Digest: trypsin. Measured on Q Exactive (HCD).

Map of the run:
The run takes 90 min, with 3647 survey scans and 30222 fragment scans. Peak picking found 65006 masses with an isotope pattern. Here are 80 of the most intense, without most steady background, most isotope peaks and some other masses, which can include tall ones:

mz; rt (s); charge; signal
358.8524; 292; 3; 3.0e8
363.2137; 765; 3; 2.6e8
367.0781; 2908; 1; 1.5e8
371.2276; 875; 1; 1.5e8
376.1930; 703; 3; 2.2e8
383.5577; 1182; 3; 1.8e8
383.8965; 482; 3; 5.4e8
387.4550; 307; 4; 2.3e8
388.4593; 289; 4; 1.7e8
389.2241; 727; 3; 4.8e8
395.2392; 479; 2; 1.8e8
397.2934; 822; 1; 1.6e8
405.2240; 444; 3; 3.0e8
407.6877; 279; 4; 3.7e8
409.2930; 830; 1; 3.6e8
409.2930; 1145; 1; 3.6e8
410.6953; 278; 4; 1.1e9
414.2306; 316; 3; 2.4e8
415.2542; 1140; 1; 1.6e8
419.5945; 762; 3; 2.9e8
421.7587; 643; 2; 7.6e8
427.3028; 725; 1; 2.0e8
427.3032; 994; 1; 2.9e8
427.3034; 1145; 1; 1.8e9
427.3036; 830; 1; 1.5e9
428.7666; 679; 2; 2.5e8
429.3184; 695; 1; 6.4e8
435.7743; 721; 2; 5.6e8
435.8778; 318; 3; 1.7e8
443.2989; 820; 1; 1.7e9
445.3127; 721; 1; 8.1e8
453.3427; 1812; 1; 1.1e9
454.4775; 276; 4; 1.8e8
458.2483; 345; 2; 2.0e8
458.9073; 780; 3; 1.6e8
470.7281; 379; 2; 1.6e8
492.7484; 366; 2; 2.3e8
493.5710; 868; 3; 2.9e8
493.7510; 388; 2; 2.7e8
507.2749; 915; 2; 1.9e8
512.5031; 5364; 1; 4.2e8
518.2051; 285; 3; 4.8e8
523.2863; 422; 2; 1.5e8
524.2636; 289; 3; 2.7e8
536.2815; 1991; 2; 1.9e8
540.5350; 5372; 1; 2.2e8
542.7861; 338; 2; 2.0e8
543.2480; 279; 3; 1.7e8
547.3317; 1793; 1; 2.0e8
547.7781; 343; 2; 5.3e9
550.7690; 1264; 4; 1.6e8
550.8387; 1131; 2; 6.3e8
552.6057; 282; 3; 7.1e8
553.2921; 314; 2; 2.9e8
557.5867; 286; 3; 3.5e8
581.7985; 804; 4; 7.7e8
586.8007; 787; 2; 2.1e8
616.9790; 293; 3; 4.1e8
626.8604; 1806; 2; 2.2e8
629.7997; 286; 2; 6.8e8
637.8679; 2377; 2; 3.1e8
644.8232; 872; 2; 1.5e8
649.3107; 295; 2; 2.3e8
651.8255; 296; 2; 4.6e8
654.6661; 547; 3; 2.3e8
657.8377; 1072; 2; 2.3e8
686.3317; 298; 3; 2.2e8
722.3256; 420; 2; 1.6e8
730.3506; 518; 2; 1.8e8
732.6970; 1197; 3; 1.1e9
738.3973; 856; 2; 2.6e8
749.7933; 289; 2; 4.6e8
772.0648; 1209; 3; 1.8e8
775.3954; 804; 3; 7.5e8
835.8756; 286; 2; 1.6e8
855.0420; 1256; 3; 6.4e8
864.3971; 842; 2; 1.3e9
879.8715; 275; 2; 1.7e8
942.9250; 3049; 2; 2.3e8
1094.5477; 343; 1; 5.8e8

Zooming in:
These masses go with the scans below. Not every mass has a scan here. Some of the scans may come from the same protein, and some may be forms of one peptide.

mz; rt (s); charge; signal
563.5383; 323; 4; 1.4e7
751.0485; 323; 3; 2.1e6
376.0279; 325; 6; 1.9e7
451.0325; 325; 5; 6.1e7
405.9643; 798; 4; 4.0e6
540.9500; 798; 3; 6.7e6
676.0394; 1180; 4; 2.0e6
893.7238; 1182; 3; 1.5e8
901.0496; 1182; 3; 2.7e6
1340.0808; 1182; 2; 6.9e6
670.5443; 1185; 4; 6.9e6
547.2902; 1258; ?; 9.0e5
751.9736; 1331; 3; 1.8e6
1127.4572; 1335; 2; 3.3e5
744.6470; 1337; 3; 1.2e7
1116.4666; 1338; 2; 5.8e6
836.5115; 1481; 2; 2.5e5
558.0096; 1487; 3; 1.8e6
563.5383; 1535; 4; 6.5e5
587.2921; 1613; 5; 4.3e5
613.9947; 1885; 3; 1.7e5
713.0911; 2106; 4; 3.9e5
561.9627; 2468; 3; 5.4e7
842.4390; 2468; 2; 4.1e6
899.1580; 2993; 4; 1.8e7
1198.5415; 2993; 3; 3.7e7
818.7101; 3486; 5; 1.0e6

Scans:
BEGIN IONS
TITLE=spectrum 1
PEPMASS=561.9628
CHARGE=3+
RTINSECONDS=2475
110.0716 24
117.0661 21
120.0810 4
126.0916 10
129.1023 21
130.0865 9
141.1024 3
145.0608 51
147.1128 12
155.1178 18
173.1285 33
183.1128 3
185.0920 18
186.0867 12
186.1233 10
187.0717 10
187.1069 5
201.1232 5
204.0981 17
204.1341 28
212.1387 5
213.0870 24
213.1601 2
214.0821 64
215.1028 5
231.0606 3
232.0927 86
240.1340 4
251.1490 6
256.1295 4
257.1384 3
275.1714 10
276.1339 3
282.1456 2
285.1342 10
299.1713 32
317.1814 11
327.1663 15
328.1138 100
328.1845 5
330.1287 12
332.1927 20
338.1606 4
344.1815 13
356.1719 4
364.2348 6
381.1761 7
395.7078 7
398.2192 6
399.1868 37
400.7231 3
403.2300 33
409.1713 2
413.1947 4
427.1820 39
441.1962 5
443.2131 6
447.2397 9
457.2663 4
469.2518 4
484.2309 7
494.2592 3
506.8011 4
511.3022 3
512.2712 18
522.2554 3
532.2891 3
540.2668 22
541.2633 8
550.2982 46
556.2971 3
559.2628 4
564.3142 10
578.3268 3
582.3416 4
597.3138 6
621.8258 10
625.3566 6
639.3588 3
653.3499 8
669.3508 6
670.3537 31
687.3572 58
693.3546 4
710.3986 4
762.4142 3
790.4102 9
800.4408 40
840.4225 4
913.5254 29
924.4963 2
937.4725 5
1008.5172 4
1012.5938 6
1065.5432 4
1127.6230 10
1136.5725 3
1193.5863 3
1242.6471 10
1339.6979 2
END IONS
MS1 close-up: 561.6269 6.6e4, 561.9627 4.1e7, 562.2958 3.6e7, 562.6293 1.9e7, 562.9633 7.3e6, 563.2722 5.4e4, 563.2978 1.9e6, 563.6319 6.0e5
Marked peaks: 147.1128 (y1 +K), 204.1341 (y2 +G), 275.1714 (y3 +A), 332.1927 (y4 +G), 403.2300 (y5 +A), 550.2982 (y6 +F), 687.3572 (y7 +H), 344.1815 (y7^2), 800.4408 (y8 +L), 400.7231 (y8^2), 913.5254 (y9 +L), 457.2663 (y9^2), 1012.5938 (y10 +V), 506.8011 (y10^2), 1127.6230 (y11 +D), 564.3142 (y11^2), 1242.6471 (y12 +D), 621.8258 (y12^2), 1339.6979 (y13 +P), 670.3537 (y13^2), 145.0608 (b2 +SG), 232.0927 (b3 +S), 129.1023 (y1-18), 130.0865 (y1-17), 186.1233 (y2-18), 187.1069 (y2-17), 790.4102 (y16-17^2), 214.0821 (b3-18), 327.1663 (b4-18), 117.0661 (a2), 204.0981 (a3), 173.1285 (int SL-28), 183.1128 (int SL-18), 185.0920 (int PD-28), 186.0867 (int GAG), 201.1232 (int SL), 213.0870 (int PD), 213.1601 (int VL), 215.1028 (int DV), 231.0606 (int DD), 251.1490 (int LH), 257.1384 (int HF-28), 276.1339 (int FAG), 285.1342 (int HF), 328.1138 (int PDD), 328.1845 (int DVL), 330.1287 (int DDV), 356.1719 (int HFA), 364.2348 (int LLH), 398.2192 (int LHF), 413.1947 (int HFAG), 427.1820 (int PDDV), 441.1962 (int LPDD), 443.2131 (int DDVL), 511.3022 (int LLHF), 540.2668 (int PDDVL), 653.3499 (int PDDVLL), 110.0716 (Imm-H), 120.0810 (Imm-F)
Call: SGSLPDDVLLHFAGAGK (almost certain)

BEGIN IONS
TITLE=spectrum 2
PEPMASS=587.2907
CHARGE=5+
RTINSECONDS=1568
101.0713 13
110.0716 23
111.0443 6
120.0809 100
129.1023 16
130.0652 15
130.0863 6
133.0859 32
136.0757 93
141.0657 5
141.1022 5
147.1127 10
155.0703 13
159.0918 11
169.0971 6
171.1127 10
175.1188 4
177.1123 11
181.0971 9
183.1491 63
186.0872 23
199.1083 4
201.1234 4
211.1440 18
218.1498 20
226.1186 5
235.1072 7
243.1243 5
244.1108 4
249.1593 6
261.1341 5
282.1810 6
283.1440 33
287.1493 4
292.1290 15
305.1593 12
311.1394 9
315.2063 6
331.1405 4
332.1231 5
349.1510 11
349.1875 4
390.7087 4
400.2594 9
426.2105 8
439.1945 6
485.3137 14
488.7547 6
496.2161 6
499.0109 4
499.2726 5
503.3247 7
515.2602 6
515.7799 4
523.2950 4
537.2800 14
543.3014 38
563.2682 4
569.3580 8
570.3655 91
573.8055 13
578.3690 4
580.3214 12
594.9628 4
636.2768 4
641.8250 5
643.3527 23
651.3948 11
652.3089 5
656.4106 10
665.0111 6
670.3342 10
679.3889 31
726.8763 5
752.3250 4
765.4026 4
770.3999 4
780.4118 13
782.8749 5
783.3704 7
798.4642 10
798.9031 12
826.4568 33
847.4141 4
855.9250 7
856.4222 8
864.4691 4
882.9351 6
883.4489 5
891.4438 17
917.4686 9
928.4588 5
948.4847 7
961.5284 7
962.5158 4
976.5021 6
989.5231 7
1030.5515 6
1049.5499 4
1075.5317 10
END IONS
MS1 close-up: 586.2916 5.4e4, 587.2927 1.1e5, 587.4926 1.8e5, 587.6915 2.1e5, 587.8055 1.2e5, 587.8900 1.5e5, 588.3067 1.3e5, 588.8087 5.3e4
Marked peaks: 147.1127 (y1 +K), 218.1498 (y2 +A), 643.3527 (y6), 780.4118 (y7 +H), 390.7087 (y7^2), 917.4686 (y8 +H), 1030.5515 (y9 +I), 515.7799 (y9^2), 641.8250 (y11^2 +HD), 670.3342 (y12^2 +G), 726.8763 (y13^2 +L), 770.3999 (y14^2 +S), 798.9031 (y15^2 +G), 855.9250 (y16^2 +N), 891.4438 (y17^2 +A), 311.1394 (b2 +FY), 439.1945 (b3 +Q), 496.2161 (b4 +G), 129.1023 (y1-18), 130.0863 (y1-17), 201.1234 (y2-17), 847.4141 (y16-17^2), 882.9351 (y17-17^2), 283.1440 (a2), 282.1810 (int PIA), 331.1405 (int GWS), 349.1510 (int YQG), 426.2105 (int PRGD), 101.0713 (Imm-Q), 110.0716 (Imm-H), 120.0809 (Imm-F), 136.0757 (Imm-Y), 159.0918 (Imm-W), 856.4222 (y16^2 iso1)
Call: FYQGWSATPIANGSLGHDIHHPRGDAK (almost certain)

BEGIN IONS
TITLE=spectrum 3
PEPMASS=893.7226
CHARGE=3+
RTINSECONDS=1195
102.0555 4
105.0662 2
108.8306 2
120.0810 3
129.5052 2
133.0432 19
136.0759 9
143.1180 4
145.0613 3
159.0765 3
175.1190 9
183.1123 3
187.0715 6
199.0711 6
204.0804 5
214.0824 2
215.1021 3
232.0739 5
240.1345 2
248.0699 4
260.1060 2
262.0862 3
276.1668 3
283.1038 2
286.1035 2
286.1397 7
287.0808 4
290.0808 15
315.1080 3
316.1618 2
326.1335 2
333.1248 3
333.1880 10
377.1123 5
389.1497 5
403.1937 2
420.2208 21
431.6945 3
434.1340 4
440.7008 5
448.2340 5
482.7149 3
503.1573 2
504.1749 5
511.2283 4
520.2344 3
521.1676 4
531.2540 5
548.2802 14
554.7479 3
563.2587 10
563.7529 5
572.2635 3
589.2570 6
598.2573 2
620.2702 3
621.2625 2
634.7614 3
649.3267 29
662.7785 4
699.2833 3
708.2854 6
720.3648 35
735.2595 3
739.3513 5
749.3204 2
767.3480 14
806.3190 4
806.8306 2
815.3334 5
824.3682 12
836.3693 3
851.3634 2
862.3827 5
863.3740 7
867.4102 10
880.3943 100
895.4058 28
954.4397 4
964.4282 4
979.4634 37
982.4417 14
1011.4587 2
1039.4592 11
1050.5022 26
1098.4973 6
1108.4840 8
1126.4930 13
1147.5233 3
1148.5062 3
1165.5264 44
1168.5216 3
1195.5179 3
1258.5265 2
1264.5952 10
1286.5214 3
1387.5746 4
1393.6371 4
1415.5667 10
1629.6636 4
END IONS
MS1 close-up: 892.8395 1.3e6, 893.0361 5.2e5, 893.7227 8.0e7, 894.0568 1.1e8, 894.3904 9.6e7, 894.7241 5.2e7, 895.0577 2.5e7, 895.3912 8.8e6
Marked peaks: 175.1190 (y1 +R), 276.1668 (y2 +T), 333.1880 (y3 +G), 420.2208 (y4 +S), 548.2802 (y5 +Q), 649.3267 (y6 +T), 720.3648 (y7 +A), 880.3943 (y8 +C[+57.0215]), 440.7008 (y8^2), 979.4634 (y9 +V), 1050.5022 (y10 +A), 1165.5264 (y11 +D), 1264.5952 (y12 +V), 1393.6371 (y13 +E), 448.2340 (b4), 563.2587 (b5 +D), 767.3480 (b7 +GF), 824.3682 (b8 +G), 895.4058 (b9 +A), 982.4417 (b10 +S), 1039.4592 (b11 +G), 520.2344 (b11^2), 1126.4930 (b12 +S), 563.7529 (b12^2), 1286.5214 (b13 +C[+57.0215]), 1415.5667 (b14 +E), 708.2854 (b14^2), 1629.6636 (b16 +VD), 815.3334 (b16^2), 316.1618 (y3-17), 403.1937 (y4-17), 531.2540 (y5-17), 862.3827 (y8-18), 863.3740 (y8-17), 431.6945 (y8-18^2), 1147.5233 (y11-18), 1148.5062 (y11-17), 964.4282 (b10-18), 482.7149 (b10-18^2), 511.2283 (b11-18^2), 1108.4840 (b12-18), 554.7479 (b12-18^2), 634.7614 (b13-18^2), 699.2833 (b14-18^2), 739.3513 (a7), 867.4102 (a9), 954.4397 (a10), 1011.4587 (a11), 1098.4973 (a12), 1258.5265 (a13), 1387.5746 (a14), 145.0613 (int SG), 159.0765 (int AS), 187.0715 (int DA), 204.0804 (int C[+57.0215]A-28), 215.1021 (int VD), 232.0739 (int C[+57.0215]A), 248.0699 (int SC[+57.0215]), 260.1060 (int VC[+57.0215]), 262.0862 (int C[+57.0215]E-28), 286.1397 (int VDA), 290.0808 (int C[+57.0215]E), 333.1248 (int C[+57.0215]AT), 377.1123 (int SC[+57.0215]E), 389.1497 (int C[+57.0215]EV), 434.1340 (int GSC[+57.0215]E), 504.1749 (int C[+57.0215]EVD), 102.0555 (Imm-E), 120.0810 (Imm-F), 133.0432 (Imm-C(cam)), 136.0759 (Imm-Y)
Call: AGYRDGFGASGSC[+57.0215]EVDAVC[+57.0215]ATQSGTR (almost certain)

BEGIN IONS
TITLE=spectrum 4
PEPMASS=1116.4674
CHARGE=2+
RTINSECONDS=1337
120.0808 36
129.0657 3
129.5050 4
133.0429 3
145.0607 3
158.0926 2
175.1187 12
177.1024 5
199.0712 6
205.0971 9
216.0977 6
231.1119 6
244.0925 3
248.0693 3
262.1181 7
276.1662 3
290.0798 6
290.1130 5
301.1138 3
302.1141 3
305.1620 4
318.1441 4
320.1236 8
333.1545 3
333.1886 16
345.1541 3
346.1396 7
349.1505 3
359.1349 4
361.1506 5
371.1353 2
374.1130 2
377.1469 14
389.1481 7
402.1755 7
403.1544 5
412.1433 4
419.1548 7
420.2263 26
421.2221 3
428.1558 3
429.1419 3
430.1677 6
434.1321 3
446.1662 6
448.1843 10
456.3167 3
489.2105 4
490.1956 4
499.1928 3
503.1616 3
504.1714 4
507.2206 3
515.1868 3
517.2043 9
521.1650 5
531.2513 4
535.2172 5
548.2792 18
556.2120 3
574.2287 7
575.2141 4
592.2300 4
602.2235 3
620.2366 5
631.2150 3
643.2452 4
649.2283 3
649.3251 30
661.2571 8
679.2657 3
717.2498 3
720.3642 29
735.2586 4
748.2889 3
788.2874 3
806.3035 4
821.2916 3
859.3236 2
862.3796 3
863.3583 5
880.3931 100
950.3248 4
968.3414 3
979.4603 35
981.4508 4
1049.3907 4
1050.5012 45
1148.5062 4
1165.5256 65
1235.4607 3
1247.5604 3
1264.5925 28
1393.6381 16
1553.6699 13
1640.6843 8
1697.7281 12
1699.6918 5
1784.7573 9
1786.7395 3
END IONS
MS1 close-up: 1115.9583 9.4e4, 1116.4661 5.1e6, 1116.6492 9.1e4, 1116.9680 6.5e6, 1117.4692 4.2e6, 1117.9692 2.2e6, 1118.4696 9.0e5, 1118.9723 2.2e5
Compared with scan 3, this peptide measures about 447.23 Da lighter. Recurring here: scan 3's y6, y7, y8, y9, y10, y11, y12 and y13. Moved by the same mass: that scan's b7 to 320.1236 (b3 here), b8 to 377.1469 (b4 here), b9 to 448.1843 (b5 here), b10 to 535.2172 (b6 here), b11 to 592.2300 (b7 here).
Marked peaks: 175.1187 (y1 +R), 276.1662 (y2 +T), 333.1886 (y3 +G), 420.2263 (y4 +S), 548.2792 (y5 +Q), 649.3251 (y6 +T), 720.3642 (y7 +A), 880.3931 (y8 +C[+57.0215]), 979.4603 (y9 +V), 1050.5012 (y10 +A), 1165.5256 (y11 +D), 1264.5925 (y12 +V), 1393.6381 (y13 +E), 1553.6699 (y14 +C[+57.0215]), 1640.6843 (y15 +S), 1697.7281 (y16 +G), 1784.7573 (y17 +S), 320.1236 (b3 +DGF), 377.1469 (b4 +G), 448.1843 (b5 +A), 535.2172 (b6 +S), 592.2300 (b7 +G), 679.2657 (b8 +S), 968.3414 (b10 +C[+57.0215]E), 158.0926 (y1-17), 531.2513 (y5-17), 862.3796 (y8-18), 863.3583 (y8-17), 1148.5062 (y11-17), 1247.5604 (y12-17), 302.1141 (b3-18), 359.1349 (b4-18), 430.1677 (b5-18), 517.2043 (b6-18), 574.2287 (b7-18), 661.2571 (b8-18), 821.2916 (b9-18), 950.3248 (b10-18), 1049.3907 (b11-18), 1235.4607 (b13-18), 145.0607 (a2), 349.1505 (a4), 507.2206 (a6), 129.0657 (int GA), 177.1024 (int GF-28), 205.0971 (int GF), 216.0977 (int QS), 248.0693 (int SC[+57.0215]), 262.1181 (int GFG), 290.0798 (int C[+57.0215]E), 333.1545 (int GFGA), 371.1353 (int C[+57.0215]EV-18), 389.1481 (int C[+57.0215]EV), 434.1321 (int GSC[+57.0215]E), 120.0808 (Imm-F), 133.0429 (Imm-C(cam))
Call: DGFGASGSC[+57.0215]EVDAVC[+57.0215]ATQSGTR (almost certain)

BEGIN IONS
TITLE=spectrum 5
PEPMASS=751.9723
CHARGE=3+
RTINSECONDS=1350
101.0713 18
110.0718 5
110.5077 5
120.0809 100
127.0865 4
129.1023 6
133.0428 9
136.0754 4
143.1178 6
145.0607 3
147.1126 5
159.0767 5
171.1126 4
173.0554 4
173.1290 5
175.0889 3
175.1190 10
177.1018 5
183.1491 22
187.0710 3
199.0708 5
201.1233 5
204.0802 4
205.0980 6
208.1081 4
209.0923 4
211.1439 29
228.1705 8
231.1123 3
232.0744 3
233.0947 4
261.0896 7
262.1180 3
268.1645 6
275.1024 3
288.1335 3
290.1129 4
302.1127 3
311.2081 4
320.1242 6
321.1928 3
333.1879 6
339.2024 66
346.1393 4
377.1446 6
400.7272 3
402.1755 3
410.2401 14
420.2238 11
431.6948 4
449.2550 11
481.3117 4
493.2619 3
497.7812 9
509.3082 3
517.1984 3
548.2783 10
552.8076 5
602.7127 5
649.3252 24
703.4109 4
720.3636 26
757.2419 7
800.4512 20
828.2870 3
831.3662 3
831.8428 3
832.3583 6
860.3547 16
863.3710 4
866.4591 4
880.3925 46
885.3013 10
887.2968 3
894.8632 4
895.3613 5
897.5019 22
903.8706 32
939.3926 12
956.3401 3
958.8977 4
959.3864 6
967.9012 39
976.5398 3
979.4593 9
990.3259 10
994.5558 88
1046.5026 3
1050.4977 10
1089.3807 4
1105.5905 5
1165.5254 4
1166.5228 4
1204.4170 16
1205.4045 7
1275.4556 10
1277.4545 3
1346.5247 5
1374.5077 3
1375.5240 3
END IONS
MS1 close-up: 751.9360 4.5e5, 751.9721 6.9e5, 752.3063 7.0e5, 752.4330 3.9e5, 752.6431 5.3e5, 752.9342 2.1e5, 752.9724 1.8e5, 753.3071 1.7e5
Against scan 4, this peptide measures about 21.97 Da heavier. Shared peaks include that scan's y4, y5, y6, y7, y8, y9, y10 and y11. Moved by the same mass: that scan's b10 to 990.3259.
Marked peaks: 175.1190 (y1 +R), 333.1879 (y3 +GT), 420.2238 (y4 +S), 548.2783 (y5 +Q), 649.3252 (y6 +T), 720.3636 (y7 +A), 880.3925 (y8 +C[+57.0215]), 979.4593 (y9 +V), 1050.4977 (y10 +A), 1165.5254 (y11 +D), 831.8428 (y15^2), 860.3547 (y16^2 +G), 903.8706 (y17^2 +S), 939.3926 (y18^2 +A), 967.9012 (y19^2 +G), 173.0554 (b2 +DG), 320.1242 (b3 +F), 377.1446 (b4 +G), 990.3259 (b10), 1089.3807 (b11 +V), 1204.4170 (b12 +D), 1275.4556 (b13 +A), 863.3710 (y8-17), 431.6948 (y8-18^2), 894.8632 (y17-18^2), 895.3613 (y17-17^2), 958.8977 (y19-18^2), 959.3864 (y19-17^2), 302.1127 (b3-18), 517.1984 (b6-18), 145.0607 (a2), 143.1178 (int AV-28), 159.0767 (int AS), 171.1126 (int AV), 177.1018 (int GF-28), 187.0710 (int DA), 204.0802 (int C[+57.0215]A-28), 205.0980 (int GF), 232.0744 (int C[+57.0215]A), 262.1180 (int GFG), 101.0713 (Imm-Q), 120.0809 (Imm-F), 133.0428 (Imm-C(cam)), 1166.5228 (y11 iso1)
Call: DGFGASGSC[+57.0215]EVDAVC[+57.0215]ATQSGTR and a sodium ion in place of a proton (+21.982 Da), position not fixed by the fragments (highly likely)

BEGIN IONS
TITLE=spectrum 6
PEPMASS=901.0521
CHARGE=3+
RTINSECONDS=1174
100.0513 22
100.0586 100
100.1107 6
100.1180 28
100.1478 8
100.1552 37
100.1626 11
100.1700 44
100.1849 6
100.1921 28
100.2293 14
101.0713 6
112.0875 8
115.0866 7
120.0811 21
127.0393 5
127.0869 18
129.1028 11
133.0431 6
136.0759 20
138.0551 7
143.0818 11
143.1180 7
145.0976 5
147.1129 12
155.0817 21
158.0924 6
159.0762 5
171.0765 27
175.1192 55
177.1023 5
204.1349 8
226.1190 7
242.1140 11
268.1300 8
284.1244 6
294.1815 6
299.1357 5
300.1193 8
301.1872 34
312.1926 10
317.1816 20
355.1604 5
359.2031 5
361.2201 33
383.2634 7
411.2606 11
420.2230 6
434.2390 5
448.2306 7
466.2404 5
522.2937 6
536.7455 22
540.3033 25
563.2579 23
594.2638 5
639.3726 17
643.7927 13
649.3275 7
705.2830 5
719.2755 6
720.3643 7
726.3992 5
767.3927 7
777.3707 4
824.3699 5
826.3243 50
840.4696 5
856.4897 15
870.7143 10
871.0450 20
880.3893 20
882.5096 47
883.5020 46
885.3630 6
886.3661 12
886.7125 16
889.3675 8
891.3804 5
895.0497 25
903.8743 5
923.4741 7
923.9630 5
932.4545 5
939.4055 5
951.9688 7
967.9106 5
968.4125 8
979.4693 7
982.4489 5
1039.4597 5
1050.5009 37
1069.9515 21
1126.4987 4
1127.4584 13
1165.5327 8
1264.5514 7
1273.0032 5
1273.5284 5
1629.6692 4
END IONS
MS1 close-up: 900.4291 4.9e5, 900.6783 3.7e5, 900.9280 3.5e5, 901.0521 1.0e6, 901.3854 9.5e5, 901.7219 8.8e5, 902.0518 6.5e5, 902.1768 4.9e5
Against scan 3, this peptide measures about 21.99 Da heavier. The peaks in common include that scan's b12, y1, y4, y6, y7, y8, y9 and y10. Moved by the same mass, divided by the ion's charge: that scan's b16^2 to 826.3243.
Marked peaks: 175.1192 (y1 +R), 420.2230 (y4 +SGT), 649.3275 (y6 +TQ), 720.3643 (y7 +A), 880.3893 (y8 +C[+57.0215]), 979.4693 (y9 +V), 1050.5009 (y10 +A), 594.2638 (y11^2 +D[+21.9819]), 643.7927 (y12^2 +V), 903.8743 (y17^2), 967.9106 (y19^2 +GA), 1069.9515 (y21^2 +GF), 1127.4584 (y22^2 +D), 448.2306 (b4), 563.2579 (b5 +D), 824.3699 (b8 +GFG), 982.4489 (b10 +AS), 1039.4597 (b11 +G), 1126.4987 (b12 +S), 826.3243 (b16^2), 158.0924 (y1-17), 101.0713 (a2), 895.0497 (precursor-18^3), 112.0875 (Imm-R-17), 120.0811 (Imm-F), 133.0431 (Imm-C(cam)), 136.0759 (Imm-Y), 968.4125 (y19^2 iso1)
Call: AGYRDGFGASGSC[+57.0215]EVDAVC[+57.0215]ATQSGTR with a sodium ion in place of a proton (+21.982 Da); the site is not settled (highly likely)

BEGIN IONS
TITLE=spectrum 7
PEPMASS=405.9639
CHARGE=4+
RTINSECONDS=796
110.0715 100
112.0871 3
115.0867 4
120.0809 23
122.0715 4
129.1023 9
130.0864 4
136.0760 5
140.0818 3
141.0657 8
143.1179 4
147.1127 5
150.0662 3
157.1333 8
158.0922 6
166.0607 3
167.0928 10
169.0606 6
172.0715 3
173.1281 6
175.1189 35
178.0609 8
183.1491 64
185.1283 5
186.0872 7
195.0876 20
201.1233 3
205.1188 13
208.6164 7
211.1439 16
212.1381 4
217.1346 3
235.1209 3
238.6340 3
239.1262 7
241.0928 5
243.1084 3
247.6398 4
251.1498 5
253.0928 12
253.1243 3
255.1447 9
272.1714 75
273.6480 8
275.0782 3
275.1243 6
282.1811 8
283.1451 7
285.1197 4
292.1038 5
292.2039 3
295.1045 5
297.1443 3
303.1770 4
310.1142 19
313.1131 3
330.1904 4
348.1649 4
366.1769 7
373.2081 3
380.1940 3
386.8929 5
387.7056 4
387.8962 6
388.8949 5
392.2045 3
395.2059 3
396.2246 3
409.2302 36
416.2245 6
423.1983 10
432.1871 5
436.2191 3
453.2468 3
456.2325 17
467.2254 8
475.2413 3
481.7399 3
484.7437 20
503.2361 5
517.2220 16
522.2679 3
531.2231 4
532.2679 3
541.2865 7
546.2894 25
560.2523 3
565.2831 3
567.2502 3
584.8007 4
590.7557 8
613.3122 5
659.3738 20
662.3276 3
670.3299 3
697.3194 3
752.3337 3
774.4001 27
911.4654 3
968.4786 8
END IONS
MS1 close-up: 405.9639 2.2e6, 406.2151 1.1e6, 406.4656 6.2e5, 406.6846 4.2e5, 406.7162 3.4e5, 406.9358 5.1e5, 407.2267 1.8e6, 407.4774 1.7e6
Marked peaks: 175.1189 (y1 +R), 272.1714 (y2 +P), 409.2302 (y3 +H), 205.1188 (y3^2), 546.2894 (y4 +H), 273.6480 (y4^2), 659.3738 (y5 +I), 330.1904 (y5^2), 774.4001 (y6 +D), 387.7056 (y6^2), 911.4654 (y7 +H), 456.2325 (y7^2), 968.4786 (y8 +G), 484.7437 (y8^2), 541.2865 (y9^2 +L), 584.8007 (y10^2 +S), 613.3122 (y11^2 +G), 670.3299 (y12^2 +N), 211.1439 (b2 +PI), 282.1811 (b3 +A), 396.2246 (b4 +N), 453.2468 (b5 +G), 481.7399 (b10^2), 158.0922 (y1-17), 255.1447 (y2-17), 392.2045 (y3-17), 436.2191 (b5-17), 522.2679 (b6-18), 183.1491 (a2), 157.1333 (int IA-28), 167.0928 (int GH-28), 172.0715 (int NG), 173.1281 (int SL-28), 185.1283 (int IA), 186.0872 (int AN), 195.0876 (int GH), 201.1233 (int SL), 235.1209 (int HP), 243.1084 (int ANG), 251.1498 (int IH), 253.0928 (int HD), 275.1243 (int HH), 310.1142 (int GHD), 366.1769 (int HDI), 395.2059 (int SLGH), 423.1983 (int LGHD), 503.2361 (int HDIH), 110.0715 (Imm-H), 112.0871 (Imm-R-17)
Call: PIANGSLGHDIHHPR (almost certain)

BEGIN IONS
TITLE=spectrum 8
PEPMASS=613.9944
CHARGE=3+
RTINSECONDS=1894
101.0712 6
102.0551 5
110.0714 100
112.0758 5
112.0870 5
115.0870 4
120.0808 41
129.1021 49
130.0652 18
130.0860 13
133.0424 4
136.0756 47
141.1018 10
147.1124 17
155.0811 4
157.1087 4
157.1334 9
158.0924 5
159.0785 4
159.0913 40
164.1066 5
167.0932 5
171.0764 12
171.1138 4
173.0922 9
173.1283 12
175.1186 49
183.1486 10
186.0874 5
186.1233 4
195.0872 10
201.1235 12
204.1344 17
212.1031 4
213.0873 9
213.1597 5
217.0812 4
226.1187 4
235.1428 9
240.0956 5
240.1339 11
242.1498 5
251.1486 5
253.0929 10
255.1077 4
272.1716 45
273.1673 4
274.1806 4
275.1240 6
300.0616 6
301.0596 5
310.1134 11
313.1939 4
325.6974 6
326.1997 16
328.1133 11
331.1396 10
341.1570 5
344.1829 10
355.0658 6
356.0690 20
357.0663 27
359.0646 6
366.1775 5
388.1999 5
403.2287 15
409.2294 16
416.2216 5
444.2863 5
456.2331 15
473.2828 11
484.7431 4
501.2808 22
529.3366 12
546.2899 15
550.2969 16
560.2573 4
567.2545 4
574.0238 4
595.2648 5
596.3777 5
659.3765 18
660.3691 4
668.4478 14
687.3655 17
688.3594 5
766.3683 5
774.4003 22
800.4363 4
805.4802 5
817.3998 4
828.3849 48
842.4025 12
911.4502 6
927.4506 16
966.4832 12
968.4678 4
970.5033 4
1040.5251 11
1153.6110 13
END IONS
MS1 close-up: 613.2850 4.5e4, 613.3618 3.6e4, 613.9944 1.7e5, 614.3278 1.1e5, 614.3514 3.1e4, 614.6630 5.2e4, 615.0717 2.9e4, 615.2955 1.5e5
Compared with scan 1, this peptide measures about 156.09 Da heavier. The peaks in common include scan 1's y1, y2, y5, y6, y7, y7^2 and y8.
Marked peaks: 147.1124 (y1 +K), 204.1344 (y2 +G), 403.2287 (y5 +AGA), 550.2969 (y6 +F), 687.3655 (y7 +H), 344.1829 (y7^2), 800.4363 (y8 +L), 388.1999 (b4), 501.2808 (b5 +L), 828.3849 (b8 +PDD), 927.4506 (b9 +V), 1040.5251 (b10 +L), 1153.6110 (b11 +L), 129.1021 (y1-18), 130.0860 (y1-17), 186.1233 (y2-18), 186.0874 (b4-17^2), 774.4003 (b15-18^2), 273.1673 (a3), 473.2828 (a5), 328.1133 (int PDD), 110.0714 (Imm-H), 112.0870 (Imm-R-17), 120.0808 (Imm-F)
Call: RSGSLPDDVLLHFAGAGK (almost certain)

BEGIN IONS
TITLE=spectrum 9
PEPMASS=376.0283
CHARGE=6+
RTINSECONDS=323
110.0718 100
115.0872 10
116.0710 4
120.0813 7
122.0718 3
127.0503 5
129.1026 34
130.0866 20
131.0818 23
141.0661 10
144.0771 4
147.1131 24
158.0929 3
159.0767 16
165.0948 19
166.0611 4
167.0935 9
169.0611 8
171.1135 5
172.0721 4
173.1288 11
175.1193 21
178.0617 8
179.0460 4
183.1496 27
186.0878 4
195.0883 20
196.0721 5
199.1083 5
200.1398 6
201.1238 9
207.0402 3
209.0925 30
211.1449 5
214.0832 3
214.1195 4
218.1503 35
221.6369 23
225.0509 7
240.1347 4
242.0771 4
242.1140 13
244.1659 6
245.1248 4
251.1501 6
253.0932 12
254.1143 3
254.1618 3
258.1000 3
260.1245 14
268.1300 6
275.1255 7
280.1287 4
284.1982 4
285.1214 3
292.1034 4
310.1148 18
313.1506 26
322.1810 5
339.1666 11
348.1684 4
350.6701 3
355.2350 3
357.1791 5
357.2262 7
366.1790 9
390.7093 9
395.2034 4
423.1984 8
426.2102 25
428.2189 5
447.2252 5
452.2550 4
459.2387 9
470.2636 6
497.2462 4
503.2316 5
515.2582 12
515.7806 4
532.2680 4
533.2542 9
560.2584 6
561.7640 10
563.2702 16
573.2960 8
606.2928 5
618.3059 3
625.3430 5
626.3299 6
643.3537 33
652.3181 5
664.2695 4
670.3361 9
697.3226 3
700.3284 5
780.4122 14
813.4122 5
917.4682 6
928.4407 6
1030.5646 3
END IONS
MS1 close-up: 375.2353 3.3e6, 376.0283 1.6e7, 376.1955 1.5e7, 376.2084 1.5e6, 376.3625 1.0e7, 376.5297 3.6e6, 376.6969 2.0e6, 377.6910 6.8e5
Against scan 2, the neutral mass is about 681.29 Da lighter. Shared peaks include scan 2's y2, y6, y7, y7^2, y8, y9, y9^2 and y12^2.
Marked peaks: 147.1131 (y1 +K), 218.1503 (y2 +A), 167.0935 (y3^2 +D), 643.3537 (y6 +PRG), 322.1810 (y6^2), 780.4122 (y7 +H), 390.7093 (y7^2), 917.4682 (y8 +H), 459.2387 (y8^2), 1030.5646 (y9 +I), 515.7806 (y9^2), 573.2960 (y10^2 +D), 428.2189 (y11^3 +H), 670.3361 (y12^2 +G), 447.2252 (y12^3), 159.0767 (b2 +SA), 260.1245 (b3 +T), 357.1791 (b4 +P), 470.2636 (b5 +I), 129.1026 (y1-18), 130.0866 (y1-17), 200.1398 (y2-18), 201.1238 (y2-17), 625.3430 (y6-18), 626.3299 (y6-17), 141.0661 (b2-18), 242.1140 (b3-18), 339.1666 (b4-18), 452.2550 (b5-18), 131.0818 (a2), 144.0771 (int NG-28), 158.0929 (int AN-28), 171.1135 (int LG), 172.0721 (int NG), 183.1496 (int PI-28), 186.0878 (int AN), 195.0883 (int GH), 199.1083 (int TP), 211.1449 (int PI), 251.1501 (int IH), 253.0932 (int HD), 254.1618 (int PR), 275.1255 (int HH), 310.1148 (int GHD), 366.1790 (int HDI), 395.2034 (int SLGH), 423.1984 (int LGHD), 426.2102 (int PRGD), 497.2462 (int PRGDA), 110.0718 (Imm-H)
Call: SATPIANGSLGHDIHHPRGDAK (almost certain)

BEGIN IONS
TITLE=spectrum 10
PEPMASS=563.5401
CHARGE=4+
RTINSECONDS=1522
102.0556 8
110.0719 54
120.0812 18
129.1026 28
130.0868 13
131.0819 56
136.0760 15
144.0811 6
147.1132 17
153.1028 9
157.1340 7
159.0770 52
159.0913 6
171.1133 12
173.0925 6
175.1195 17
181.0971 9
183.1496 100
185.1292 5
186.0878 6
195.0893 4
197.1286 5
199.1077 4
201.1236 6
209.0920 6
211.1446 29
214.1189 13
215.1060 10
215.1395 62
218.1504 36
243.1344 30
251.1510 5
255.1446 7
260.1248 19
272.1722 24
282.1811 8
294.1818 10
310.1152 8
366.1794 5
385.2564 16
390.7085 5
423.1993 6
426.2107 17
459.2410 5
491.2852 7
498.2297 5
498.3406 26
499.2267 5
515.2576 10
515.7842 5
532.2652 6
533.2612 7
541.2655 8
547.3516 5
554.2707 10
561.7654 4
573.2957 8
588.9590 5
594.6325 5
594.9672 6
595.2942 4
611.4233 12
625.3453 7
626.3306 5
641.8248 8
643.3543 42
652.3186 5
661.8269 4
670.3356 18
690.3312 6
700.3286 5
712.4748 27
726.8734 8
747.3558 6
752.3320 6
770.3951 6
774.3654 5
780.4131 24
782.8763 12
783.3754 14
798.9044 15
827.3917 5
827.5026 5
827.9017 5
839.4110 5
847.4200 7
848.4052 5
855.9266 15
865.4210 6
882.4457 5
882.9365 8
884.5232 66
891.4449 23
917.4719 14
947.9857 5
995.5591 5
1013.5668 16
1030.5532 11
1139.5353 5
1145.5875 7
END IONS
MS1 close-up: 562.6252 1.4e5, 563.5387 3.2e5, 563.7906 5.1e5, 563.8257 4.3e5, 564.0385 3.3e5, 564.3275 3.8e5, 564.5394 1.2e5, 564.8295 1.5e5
Same neutral mass as scan 9, in a different charge state, but 20 min later. Shared peaks include that scan's y7, y7^2, y8, y8^2, y9, y9^2, y10^2 and y12^2.
Marked peaks: 147.1132 (y1 +K), 218.1504 (y2 +A), 643.3543 (y6), 780.4131 (y7 +H), 390.7085 (y7^2), 917.4719 (y8 +H), 459.2410 (y8^2), 1030.5532 (y9 +I), 515.7842 (y9^2), 1145.5875 (y10 +D), 573.2957 (y10^2), 641.8248 (y11^2 +H), 670.3356 (y12^2 +G), 726.8734 (y13^2 +L), 770.3951 (y14^2 +S), 798.9044 (y15^2 +G), 855.9266 (y16^2 +N), 891.4449 (y17^2 +A), 594.6325 (y17^3), 947.9857 (y18^2 +I), 159.0770 (b2 +SA), 260.1248 (b3 +T), 129.1026 (y1-18), 130.0868 (y1-17), 201.1236 (y2-17), 625.3453 (y6-18), 626.3306 (y6-17), 661.8269 (y12-17^2), 847.4200 (y16-17^2), 882.4457 (y17-18^2), 882.9365 (y17-17^2), 131.0819 (a2), 282.1811 (int PIA), 310.1152 (int GHD), 366.1794 (int HDI), 423.1993 (int LGHD), 426.2107 (int PRGD), 110.0719 (Imm-H), 594.9672 (y17^3 iso1)
Call: SATPIANGSLGHDIHHPRGDAK (almost certain)

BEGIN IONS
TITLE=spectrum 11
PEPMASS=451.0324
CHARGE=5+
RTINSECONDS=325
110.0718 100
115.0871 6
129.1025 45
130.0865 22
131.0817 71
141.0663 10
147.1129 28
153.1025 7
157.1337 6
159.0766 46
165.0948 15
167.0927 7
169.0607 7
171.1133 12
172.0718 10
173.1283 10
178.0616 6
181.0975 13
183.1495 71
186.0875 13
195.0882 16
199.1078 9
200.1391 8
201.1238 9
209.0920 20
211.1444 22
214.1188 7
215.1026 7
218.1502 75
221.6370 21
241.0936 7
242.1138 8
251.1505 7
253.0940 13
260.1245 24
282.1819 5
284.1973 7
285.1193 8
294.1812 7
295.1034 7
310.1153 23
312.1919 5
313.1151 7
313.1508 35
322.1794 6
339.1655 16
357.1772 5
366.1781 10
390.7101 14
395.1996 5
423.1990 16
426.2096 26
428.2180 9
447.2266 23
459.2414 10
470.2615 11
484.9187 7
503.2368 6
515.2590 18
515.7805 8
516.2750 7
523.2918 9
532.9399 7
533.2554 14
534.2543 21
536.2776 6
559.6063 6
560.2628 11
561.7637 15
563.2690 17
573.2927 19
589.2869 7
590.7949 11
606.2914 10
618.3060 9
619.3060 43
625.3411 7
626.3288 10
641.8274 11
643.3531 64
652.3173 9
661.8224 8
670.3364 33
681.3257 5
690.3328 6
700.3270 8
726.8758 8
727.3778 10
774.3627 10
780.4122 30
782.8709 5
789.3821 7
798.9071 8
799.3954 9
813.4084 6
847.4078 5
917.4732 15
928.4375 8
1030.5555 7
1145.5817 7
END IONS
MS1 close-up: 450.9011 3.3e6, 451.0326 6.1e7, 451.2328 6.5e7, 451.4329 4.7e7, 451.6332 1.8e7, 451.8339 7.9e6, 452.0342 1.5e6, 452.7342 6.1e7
The same neutral mass as scan 9, at another charge and at about the same time. Shared peaks include scan 9's y8, y8^2, y9, y9^2, y10^2, y11^3, y12^2 and y12^3.
Marked peaks: 147.1129 (y1 +K), 218.1502 (y2 +A), 167.0927 (y3^2 +D), 643.3531 (y6 +PRG), 322.1794 (y6^2), 780.4122 (y7 +H), 390.7101 (y7^2), 917.4732 (y8 +H), 459.2414 (y8^2), 1030.5555 (y9 +I), 515.7805 (y9^2), 1145.5817 (y10 +D), 573.2927 (y10^2), 641.8274 (y11^2 +H), 428.2180 (y11^3), 670.3364 (y12^2 +G), 447.2266 (y12^3), 726.8758 (y13^2 +L), 484.9187 (y13^3), 798.9071 (y15^2 +GS), 532.9399 (y15^3), 159.0766 (b2 +SA), 260.1245 (b3 +T), 357.1772 (b4 +P), 470.2615 (b5 +I), 799.3954 (b9), 129.1025 (y1-18), 130.0865 (y1-17), 200.1391 (y2-18), 201.1238 (y2-17), 625.3411 (y6-18), 626.3288 (y6-17), 661.8224 (y12-17^2), 847.4078 (y16-17^2), 141.0663 (b2-18), 242.1138 (b3-18), 339.1655 (b4-18), 523.2918 (b6-18), 131.0817 (a2), 171.1133 (int LG), 172.0718 (int NG), 181.0975 (int TP-18), 183.1495 (int PI-28), 186.0875 (int AN), 195.0882 (int GH), 199.1078 (int TP), 211.1444 (int PI), 251.1505 (int IH), 253.0940 (int HD), 282.1819 (int PIA), 294.1812 (int TPI-18), 310.1153 (int GHD), 312.1919 (int TPI), 366.1781 (int HDI), 423.1990 (int LGHD), 426.2096 (int PRGD), 503.2368 (int HDIH), 110.0718 (Imm-H), 727.3778 (y13^2 iso1)
Call: SATPIANGSLGHDIHHPRGDAK (almost certain)

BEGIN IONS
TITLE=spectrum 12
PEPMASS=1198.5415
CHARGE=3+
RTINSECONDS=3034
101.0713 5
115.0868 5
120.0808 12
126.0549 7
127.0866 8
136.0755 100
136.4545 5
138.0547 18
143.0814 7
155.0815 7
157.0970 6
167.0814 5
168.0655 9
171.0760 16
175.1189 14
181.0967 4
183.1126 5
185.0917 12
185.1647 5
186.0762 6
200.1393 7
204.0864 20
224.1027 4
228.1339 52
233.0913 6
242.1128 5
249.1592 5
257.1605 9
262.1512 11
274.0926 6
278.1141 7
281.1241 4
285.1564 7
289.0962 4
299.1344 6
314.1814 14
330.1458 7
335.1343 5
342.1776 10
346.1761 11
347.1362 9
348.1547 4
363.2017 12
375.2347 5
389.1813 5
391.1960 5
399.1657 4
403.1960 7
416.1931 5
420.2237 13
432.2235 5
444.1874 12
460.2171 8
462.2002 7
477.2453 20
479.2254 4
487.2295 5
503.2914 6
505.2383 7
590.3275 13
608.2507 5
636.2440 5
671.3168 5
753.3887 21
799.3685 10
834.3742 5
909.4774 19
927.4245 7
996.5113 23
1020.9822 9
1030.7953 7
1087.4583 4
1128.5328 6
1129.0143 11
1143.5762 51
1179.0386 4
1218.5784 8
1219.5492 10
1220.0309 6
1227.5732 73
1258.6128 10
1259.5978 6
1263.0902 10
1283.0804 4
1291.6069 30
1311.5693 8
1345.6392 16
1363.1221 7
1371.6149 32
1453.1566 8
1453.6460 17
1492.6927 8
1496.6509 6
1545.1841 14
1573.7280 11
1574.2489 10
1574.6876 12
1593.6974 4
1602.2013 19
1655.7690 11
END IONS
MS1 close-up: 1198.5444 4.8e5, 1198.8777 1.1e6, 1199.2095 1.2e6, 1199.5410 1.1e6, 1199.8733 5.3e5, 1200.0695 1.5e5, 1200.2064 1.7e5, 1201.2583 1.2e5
Marked peaks: 175.1189 (y1 +R), 262.1512 (y2 +S), 375.2347 (y3 +I), 503.2914 (y4 +Q), 590.3275 (y5 +S), 753.3887 (y6 +Y), 909.4774 (y8 +GV), 996.5113 (y9 +S), 1143.5762 (y10 +F), 1258.6128 (y11 +D), 1345.6392 (y12 +S), 1492.6927 (y13 +F), 1655.7690 (y14 +Y), 1020.9822 (y17^2 +RND), 1128.5328 (y19^2 +SQ), 1179.0386 (y20^2 +T), 1227.5732 (y21^2 +P), 1263.0902 (y22^2 +A), 1291.6069 (y23^2 +G), 1371.6149 (y24^2 +C[+57.0215]), 1453.1566 (y25^2 +Y), 1496.6509 (y26^2 +S), 1545.1841 (y27^2 +P), 1573.7280 (y28^2 +G), 1602.2013 (y29^2 +G), 228.1339 (b3 +GGL), 391.1960 (b4 +Y), 505.2383 (b6 +GG), 1218.5784 (y21-18^2), 1283.0804 (y23-17^2), 1363.1221 (y24-17^2), 1593.6974 (y29-17^2), 487.2295 (b6-18), 671.3168 (b8-18), 834.3742 (b9-18), 200.1393 (a3), 363.2017 (a4), 477.2453 (a6), 127.0866 (int GP-28), 155.0815 (int GP), 157.0970 (int GV), 167.0814 (int PS-18), 185.0917 (int PS), 224.1027 (int GPS-18), 242.1128 (int GPS), 278.1141 (int YGG), 289.0962 (int C[+57.0215]GA), 299.1344 (int GGPS), 330.1458 (int PSY-18), 348.1547 (int PSY), 636.2440 (int PSYC[+57.0215]GA), 101.0713 (Imm-Q), 120.0808 (Imm-F), 136.0755 (Imm-Y), 1453.6460 (y25^2 iso1)
Call: GGLYGGPSYC[+57.0215]GAPTSQRNDYFSDFSGVYSQISR (almost certain)

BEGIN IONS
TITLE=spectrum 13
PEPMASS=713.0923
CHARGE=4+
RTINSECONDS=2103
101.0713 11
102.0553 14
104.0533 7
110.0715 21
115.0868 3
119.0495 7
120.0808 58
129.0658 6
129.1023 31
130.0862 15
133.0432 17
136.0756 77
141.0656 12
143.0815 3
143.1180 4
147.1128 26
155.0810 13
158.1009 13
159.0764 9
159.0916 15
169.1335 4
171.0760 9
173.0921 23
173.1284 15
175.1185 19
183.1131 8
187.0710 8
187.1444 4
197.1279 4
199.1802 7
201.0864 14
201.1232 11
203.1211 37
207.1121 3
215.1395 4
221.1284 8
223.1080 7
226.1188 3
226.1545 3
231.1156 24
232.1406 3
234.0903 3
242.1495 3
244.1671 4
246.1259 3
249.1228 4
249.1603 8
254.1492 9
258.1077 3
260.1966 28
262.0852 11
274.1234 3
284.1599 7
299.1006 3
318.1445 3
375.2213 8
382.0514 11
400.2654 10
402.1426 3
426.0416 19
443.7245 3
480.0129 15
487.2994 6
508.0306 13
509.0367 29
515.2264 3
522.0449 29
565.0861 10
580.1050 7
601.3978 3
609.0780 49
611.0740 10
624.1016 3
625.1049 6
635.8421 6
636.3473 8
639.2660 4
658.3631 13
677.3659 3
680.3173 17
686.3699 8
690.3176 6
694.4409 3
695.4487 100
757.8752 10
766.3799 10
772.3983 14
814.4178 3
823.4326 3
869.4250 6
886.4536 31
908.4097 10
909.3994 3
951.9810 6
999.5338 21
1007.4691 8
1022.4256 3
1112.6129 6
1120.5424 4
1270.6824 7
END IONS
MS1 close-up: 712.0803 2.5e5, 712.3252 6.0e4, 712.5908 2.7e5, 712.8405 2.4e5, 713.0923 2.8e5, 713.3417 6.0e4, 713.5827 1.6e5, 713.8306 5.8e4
Marked peaks: 175.1185 (y1 +R), 400.2654 (y3 +PK), 487.2994 (y4 +S), 658.3631 (y6 +GN), 772.3983 (y7 +N), 886.4536 (y8 +N), 443.7245 (y8^2), 999.5338 (y9 +L), 1112.6129 (y10 +L), 1270.6824 (y12 +GT), 635.8421 (y12^2), 686.3699 (y13^2 +T), 766.3799 (y14^2 +C[+57.0215]), 231.1156 (b2 +MV), 869.4250 (y8-17), 677.3659 (y13-18^2), 757.8752 (y14-17^2), 814.4178 (y15-17^2), 1022.4256 (b11-18), 203.1211 (a2), 104.0533 (Imm-M), 120.0808 (Imm-F), 133.0432 (Imm-C(cam)), 136.0756 (Imm-Y), 636.3473 (y12^2 iso1)
Call: MVFTSSADGGSYIC[+57.0215]TGTLLNNGNSPKR isolated at M+2 (highly likely)

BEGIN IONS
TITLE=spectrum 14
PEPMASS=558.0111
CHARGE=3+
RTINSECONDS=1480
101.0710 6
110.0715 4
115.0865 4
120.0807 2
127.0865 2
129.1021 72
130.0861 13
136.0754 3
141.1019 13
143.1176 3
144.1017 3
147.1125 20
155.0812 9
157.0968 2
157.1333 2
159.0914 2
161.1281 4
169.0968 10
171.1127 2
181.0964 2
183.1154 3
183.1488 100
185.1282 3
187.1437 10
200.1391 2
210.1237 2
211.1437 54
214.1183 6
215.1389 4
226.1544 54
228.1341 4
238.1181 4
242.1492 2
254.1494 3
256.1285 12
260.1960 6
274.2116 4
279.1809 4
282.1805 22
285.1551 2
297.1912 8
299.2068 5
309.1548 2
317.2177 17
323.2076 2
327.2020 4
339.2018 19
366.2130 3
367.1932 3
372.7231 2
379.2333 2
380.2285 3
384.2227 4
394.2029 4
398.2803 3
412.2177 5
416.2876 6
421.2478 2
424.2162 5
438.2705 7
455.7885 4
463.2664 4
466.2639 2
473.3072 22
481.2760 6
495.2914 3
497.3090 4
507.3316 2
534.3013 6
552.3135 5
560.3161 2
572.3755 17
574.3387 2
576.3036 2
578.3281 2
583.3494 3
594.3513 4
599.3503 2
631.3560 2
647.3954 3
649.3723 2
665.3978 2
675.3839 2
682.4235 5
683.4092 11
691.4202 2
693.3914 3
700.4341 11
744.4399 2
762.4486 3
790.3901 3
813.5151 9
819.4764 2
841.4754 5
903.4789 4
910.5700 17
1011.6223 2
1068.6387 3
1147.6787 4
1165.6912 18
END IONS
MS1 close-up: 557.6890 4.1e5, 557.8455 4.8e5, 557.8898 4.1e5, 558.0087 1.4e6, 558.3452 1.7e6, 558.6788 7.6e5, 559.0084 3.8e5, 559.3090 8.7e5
Marked peaks: 147.1125 (y1 +K), 260.1960 (y2 +L), 317.2177 (y3 +G), 416.2876 (y4 +V), 473.3072 (y5 +G), 572.3755 (y6 +V), 700.4341 (y7 +Q), 813.5151 (y8 +L), 910.5700 (y9 +P), 455.7885 (y9^2), 1011.6223 (y10 +T), 1068.6387 (y11 +G), 1165.6912 (y12 +P), 583.3494 (y12^2), 647.3954 (y13^2 +K), 211.1437 (b2 +PL), 282.1805 (b3 +A), 379.2333 (b4 +P), 507.3316 (b5 +K), 762.4486 (b8 +PGT), 129.1021 (y1-18), 130.0861 (y1-17), 299.2068 (y3-18), 683.4092 (y7-17), 497.3090 (y10-18^2), 1147.6787 (y12-18), 574.3387 (y12-18^2), 744.4399 (b8-18), 372.7231 (b8-18^2), 421.2478 (b9-18^2), 183.1488 (a2), 127.0865 (int PG-28), 141.1019 (int AP-28), 143.1176 (int GL-28), 155.0812 (int PG), 157.0968 (int VG), 157.1333 (int LA-28), 169.0968 (int AP), 171.1127 (int GL), 185.1282 (int LA), 200.1391 (int QV-28), 214.1183 (int GVG), 226.1544 (int PK), 228.1341 (int QV), 238.1181 (int PGT-18), 242.1492 (int LQ), 256.1285 (int PGT), 285.1551 (int QVG), 297.1912 (int APK), 323.2076 (int PKP), 327.2020 (int GVGL), 339.2018 (int PLQ), 380.2285 (int PKPG), 384.2227 (int KPGT), 438.2705 (int PLQV), 466.2639 (int PGTPL), 481.2760 (int PKPGT), 495.2914 (int PLQVG), 578.3281 (int PKPGTP), 101.0710 (Imm-Q)
Call: PLAPKPGTPLQVGVGLK (almost certain)

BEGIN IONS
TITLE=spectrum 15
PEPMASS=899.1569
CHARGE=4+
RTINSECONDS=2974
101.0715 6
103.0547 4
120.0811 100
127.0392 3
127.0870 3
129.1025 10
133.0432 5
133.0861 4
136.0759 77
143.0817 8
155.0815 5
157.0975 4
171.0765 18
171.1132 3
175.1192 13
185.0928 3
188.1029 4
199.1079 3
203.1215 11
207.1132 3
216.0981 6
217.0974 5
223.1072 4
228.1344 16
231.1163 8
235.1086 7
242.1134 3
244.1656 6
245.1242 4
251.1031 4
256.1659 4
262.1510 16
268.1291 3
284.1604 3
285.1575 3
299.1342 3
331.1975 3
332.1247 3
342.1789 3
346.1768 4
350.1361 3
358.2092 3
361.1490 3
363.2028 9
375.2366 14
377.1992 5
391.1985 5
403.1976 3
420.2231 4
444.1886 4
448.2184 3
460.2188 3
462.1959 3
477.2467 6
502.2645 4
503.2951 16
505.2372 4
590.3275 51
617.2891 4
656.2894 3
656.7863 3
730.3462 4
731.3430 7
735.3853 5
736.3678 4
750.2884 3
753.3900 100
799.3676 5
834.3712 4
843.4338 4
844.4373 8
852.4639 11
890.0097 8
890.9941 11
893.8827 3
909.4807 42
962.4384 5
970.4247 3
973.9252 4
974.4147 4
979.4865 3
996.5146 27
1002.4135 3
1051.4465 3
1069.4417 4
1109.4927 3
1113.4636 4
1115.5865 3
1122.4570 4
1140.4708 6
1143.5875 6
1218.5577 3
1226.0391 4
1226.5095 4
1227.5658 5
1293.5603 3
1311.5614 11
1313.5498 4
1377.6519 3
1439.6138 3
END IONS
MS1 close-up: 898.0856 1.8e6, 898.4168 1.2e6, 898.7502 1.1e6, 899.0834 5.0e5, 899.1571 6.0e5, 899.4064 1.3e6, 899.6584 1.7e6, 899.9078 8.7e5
Same neutral mass as scan 12, at another charge. Shared peaks include that scan's y3, y4, y5, y6, y8, y9, y10 and y21^2.
Marked peaks: 175.1192 (y1 +R), 262.1510 (y2 +S), 375.2366 (y3 +I), 503.2951 (y4 +Q), 590.3275 (y5 +S), 753.3900 (y6 +Y), 377.1992 (y6^2), 852.4639 (y7 +V), 909.4807 (y8 +G), 996.5146 (y9 +S), 1143.5875 (y10 +F), 1227.5658 (y21^2), 228.1344 (b3 +GGL), 391.1985 (b4 +Y), 448.2184 (b5 +G), 505.2372 (b6 +G), 1069.4417 (b11), 1140.4708 (b12 +A), 1051.4465 (b20^2), 245.1242 (y2-17), 358.2092 (y3-17), 735.3853 (y6-18), 736.3678 (y6-17), 979.4865 (y9-17), 1218.5577 (y21-18^2), 834.3712 (b9-18), 1122.4570 (b12-18), 363.2028 (a4), 420.2231 (a5), 477.2467 (a6), 127.0870 (int GP-28), 129.1025 (int GV-28), 155.0815 (int GP), 157.0975 (int GV), 171.1132 (int GL), 185.0928 (int PS), 188.1029 (int SQ-28), 199.1079 (int PT), 207.1132 (int FS-28), 216.0981 (int SQ), 217.0974 (int FS-18), 223.1072 (int SY-28), 235.1086 (int FS), 242.1134 (int GPS), 251.1031 (int SY), 299.1342 (int GGPS), 332.1247 (int FSD-18), 350.1361 (int FSD), 101.0715 (Imm-Q), 120.0811 (Imm-F), 133.0432 (Imm-C(cam)), 136.0759 (Imm-Y)
Call: GGLYGGPSYC[+57.0215]GAPTSQRNDYFSDFSGVYSQISR (almost certain)
Looks chimeric with: MVFTSSADGGSYIC[+57.0215]TGTLLNNGNSPK, charge 3, m/z 897.75; its peaks: 231.1163 (b2), 244.1656 (y2), 331.1975 (y3), 502.2645 (y5), 730.3462 (y7), 843.4338 (y8)

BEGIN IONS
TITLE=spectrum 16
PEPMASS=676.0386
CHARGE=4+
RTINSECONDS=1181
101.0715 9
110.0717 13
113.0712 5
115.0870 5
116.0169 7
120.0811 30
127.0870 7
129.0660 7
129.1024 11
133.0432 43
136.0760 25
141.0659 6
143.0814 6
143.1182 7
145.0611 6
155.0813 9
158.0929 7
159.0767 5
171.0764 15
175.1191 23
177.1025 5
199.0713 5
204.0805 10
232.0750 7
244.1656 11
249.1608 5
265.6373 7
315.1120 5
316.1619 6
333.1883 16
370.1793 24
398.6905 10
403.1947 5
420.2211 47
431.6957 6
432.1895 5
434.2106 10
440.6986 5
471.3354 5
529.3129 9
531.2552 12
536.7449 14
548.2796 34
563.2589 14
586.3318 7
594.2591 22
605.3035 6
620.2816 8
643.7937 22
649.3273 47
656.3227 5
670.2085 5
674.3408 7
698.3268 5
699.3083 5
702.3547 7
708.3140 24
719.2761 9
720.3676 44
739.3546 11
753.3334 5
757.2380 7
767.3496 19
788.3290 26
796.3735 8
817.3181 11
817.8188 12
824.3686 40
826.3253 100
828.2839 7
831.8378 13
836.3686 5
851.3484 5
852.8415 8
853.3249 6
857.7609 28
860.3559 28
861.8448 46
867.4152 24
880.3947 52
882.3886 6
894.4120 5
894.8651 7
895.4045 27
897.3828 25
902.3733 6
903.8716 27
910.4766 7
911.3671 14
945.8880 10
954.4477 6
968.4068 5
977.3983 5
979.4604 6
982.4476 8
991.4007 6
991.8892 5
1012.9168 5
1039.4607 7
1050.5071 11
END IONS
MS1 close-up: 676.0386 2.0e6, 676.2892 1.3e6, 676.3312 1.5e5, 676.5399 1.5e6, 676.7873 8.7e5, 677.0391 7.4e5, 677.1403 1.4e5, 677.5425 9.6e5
Same neutral mass as scan 6, at another charge and at about the same time. The peaks in common include scan 6's y6, y7, y8, y9, y10, y11^2, y12^2 and y17^2.
Marked peaks: 175.1191 (y1 +R), 333.1883 (y3 +GT), 420.2211 (y4 +S), 548.2796 (y5 +Q), 649.3273 (y6 +T), 720.3676 (y7 +A), 880.3947 (y8 +C[+57.0215]), 440.6986 (y8^2), 979.4604 (y9 +V), 1050.5071 (y10 +A), 594.2591 (y11^2 +D[+21.9819]), 643.7937 (y12^2 +V), 708.3140 (y13^2 +E), 788.3290 (y14^2 +C[+57.0215]), 831.8378 (y15^2 +S), 860.3559 (y16^2 +G), 903.8716 (y17^2 +S), 129.0660 (b2 +AG), 563.2589 (b5 +YRD), 620.2816 (b6 +G), 767.3496 (b7 +F), 824.3686 (b8 +G), 895.4045 (b9 +A), 982.4476 (b10 +S), 1039.4607 (b11 +G), 826.3253 (b16^2), 861.8448 (b17^2 +A), 991.4007 (b19^2 +VC[+57.0215]), 158.0929 (y1-17), 316.1619 (y3-17), 403.1947 (y4-17), 531.2552 (y5-17), 265.6373 (y5-18^2), 702.3547 (y7-18), 431.6957 (y8-18^2), 432.1895 (y8-17^2), 699.3083 (y13-18^2), 851.3484 (y16-18^2), 894.8651 (y17-18^2), 817.3181 (b16-18^2), 817.8188 (b16-17^2), 852.8415 (b17-18^2), 853.3249 (b17-17^2), 902.3733 (b18-18^2), 101.0715 (a2), 739.3546 (a7), 796.3735 (a8), 867.4152 (a9), 954.4477 (a10), 141.0659 (int AS-18), 145.0611 (int SG), 159.0767 (int AS), 204.0805 (int C[+57.0215]A-28), 232.0750 (int C[+57.0215]A), 120.0811 (Imm-F), 133.0432 (Imm-C(cam)), 136.0760 (Imm-Y)
Call: AGYRDGFGASGSC[+57.0215]EVDAVC[+57.0215]ATQSGTR plus a sodium ion in place of a proton (+21.982 Da), site not determined (highly likely)

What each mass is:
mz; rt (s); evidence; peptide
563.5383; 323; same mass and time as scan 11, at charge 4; SATPIANGSLGHDIHHPRGDAK
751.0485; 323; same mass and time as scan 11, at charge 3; SATPIANGSLGHDIHHPRGDAK
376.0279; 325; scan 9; SATPIANGSLGHDIHHPRGDAK
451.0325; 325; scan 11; SATPIANGSLGHDIHHPRGDAK
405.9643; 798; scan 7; PIANGSLGHDIHHPR
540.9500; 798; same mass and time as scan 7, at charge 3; PIANGSLGHDIHHPR
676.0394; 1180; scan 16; AGYRDGFGASGSC[+57.0215]EVDAVC[+57.0215]ATQSGTR with a sodium ion in place of a proton (+21.982 Da); the site is not settled
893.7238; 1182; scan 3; AGYRDGFGASGSC[+57.0215]EVDAVC[+57.0215]ATQSGTR
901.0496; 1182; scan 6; AGYRDGFGASGSC[+57.0215]EVDAVC[+57.0215]ATQSGTR + a sodium ion in place of a proton (+21.982 Da) (site open)
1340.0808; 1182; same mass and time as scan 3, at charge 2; AGYRDGFGASGSC[+57.0215]EVDAVC[+57.0215]ATQSGTR
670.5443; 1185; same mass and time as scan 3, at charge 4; AGYRDGFGASGSC[+57.0215]EVDAVC[+57.0215]ATQSGTR
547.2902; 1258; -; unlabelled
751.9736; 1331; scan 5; DGFGASGSC[+57.0215]EVDAVC[+57.0215]ATQSGTR + a sodium ion in place of a proton (+21.982 Da) (site open)
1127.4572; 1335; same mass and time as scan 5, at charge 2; DGFGASGSC[+57.0215]EVDAVC[+57.0215]ATQSGTR, carrying a sodium ion in place of a proton (+21.982 Da) at an undetermined site
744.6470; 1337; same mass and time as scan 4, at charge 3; DGFGASGSC[+57.0215]EVDAVC[+57.0215]ATQSGTR
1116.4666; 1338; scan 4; DGFGASGSC[+57.0215]EVDAVC[+57.0215]ATQSGTR
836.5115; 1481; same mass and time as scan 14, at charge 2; PLAPKPGTPLQVGVGLK
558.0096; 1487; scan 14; PLAPKPGTPLQVGVGLK
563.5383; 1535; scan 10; SATPIANGSLGHDIHHPRGDAK
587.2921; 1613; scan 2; FYQGWSATPIANGSLGHDIHHPRGDAK
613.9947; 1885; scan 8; RSGSLPDDVLLHFAGAGK
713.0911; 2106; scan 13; MVFTSSADGGSYIC[+57.0215]TGTLLNNGNSPKR isolated at M+2
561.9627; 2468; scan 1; SGSLPDDVLLHFAGAGK
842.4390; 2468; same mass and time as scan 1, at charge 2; SGSLPDDVLLHFAGAGK
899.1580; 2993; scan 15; GGLYGGPSYC[+57.0215]GAPTSQRNDYFSDFSGVYSQISR
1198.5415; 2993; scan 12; GGLYGGPSYC[+57.0215]GAPTSQRNDYFSDFSGVYSQISR
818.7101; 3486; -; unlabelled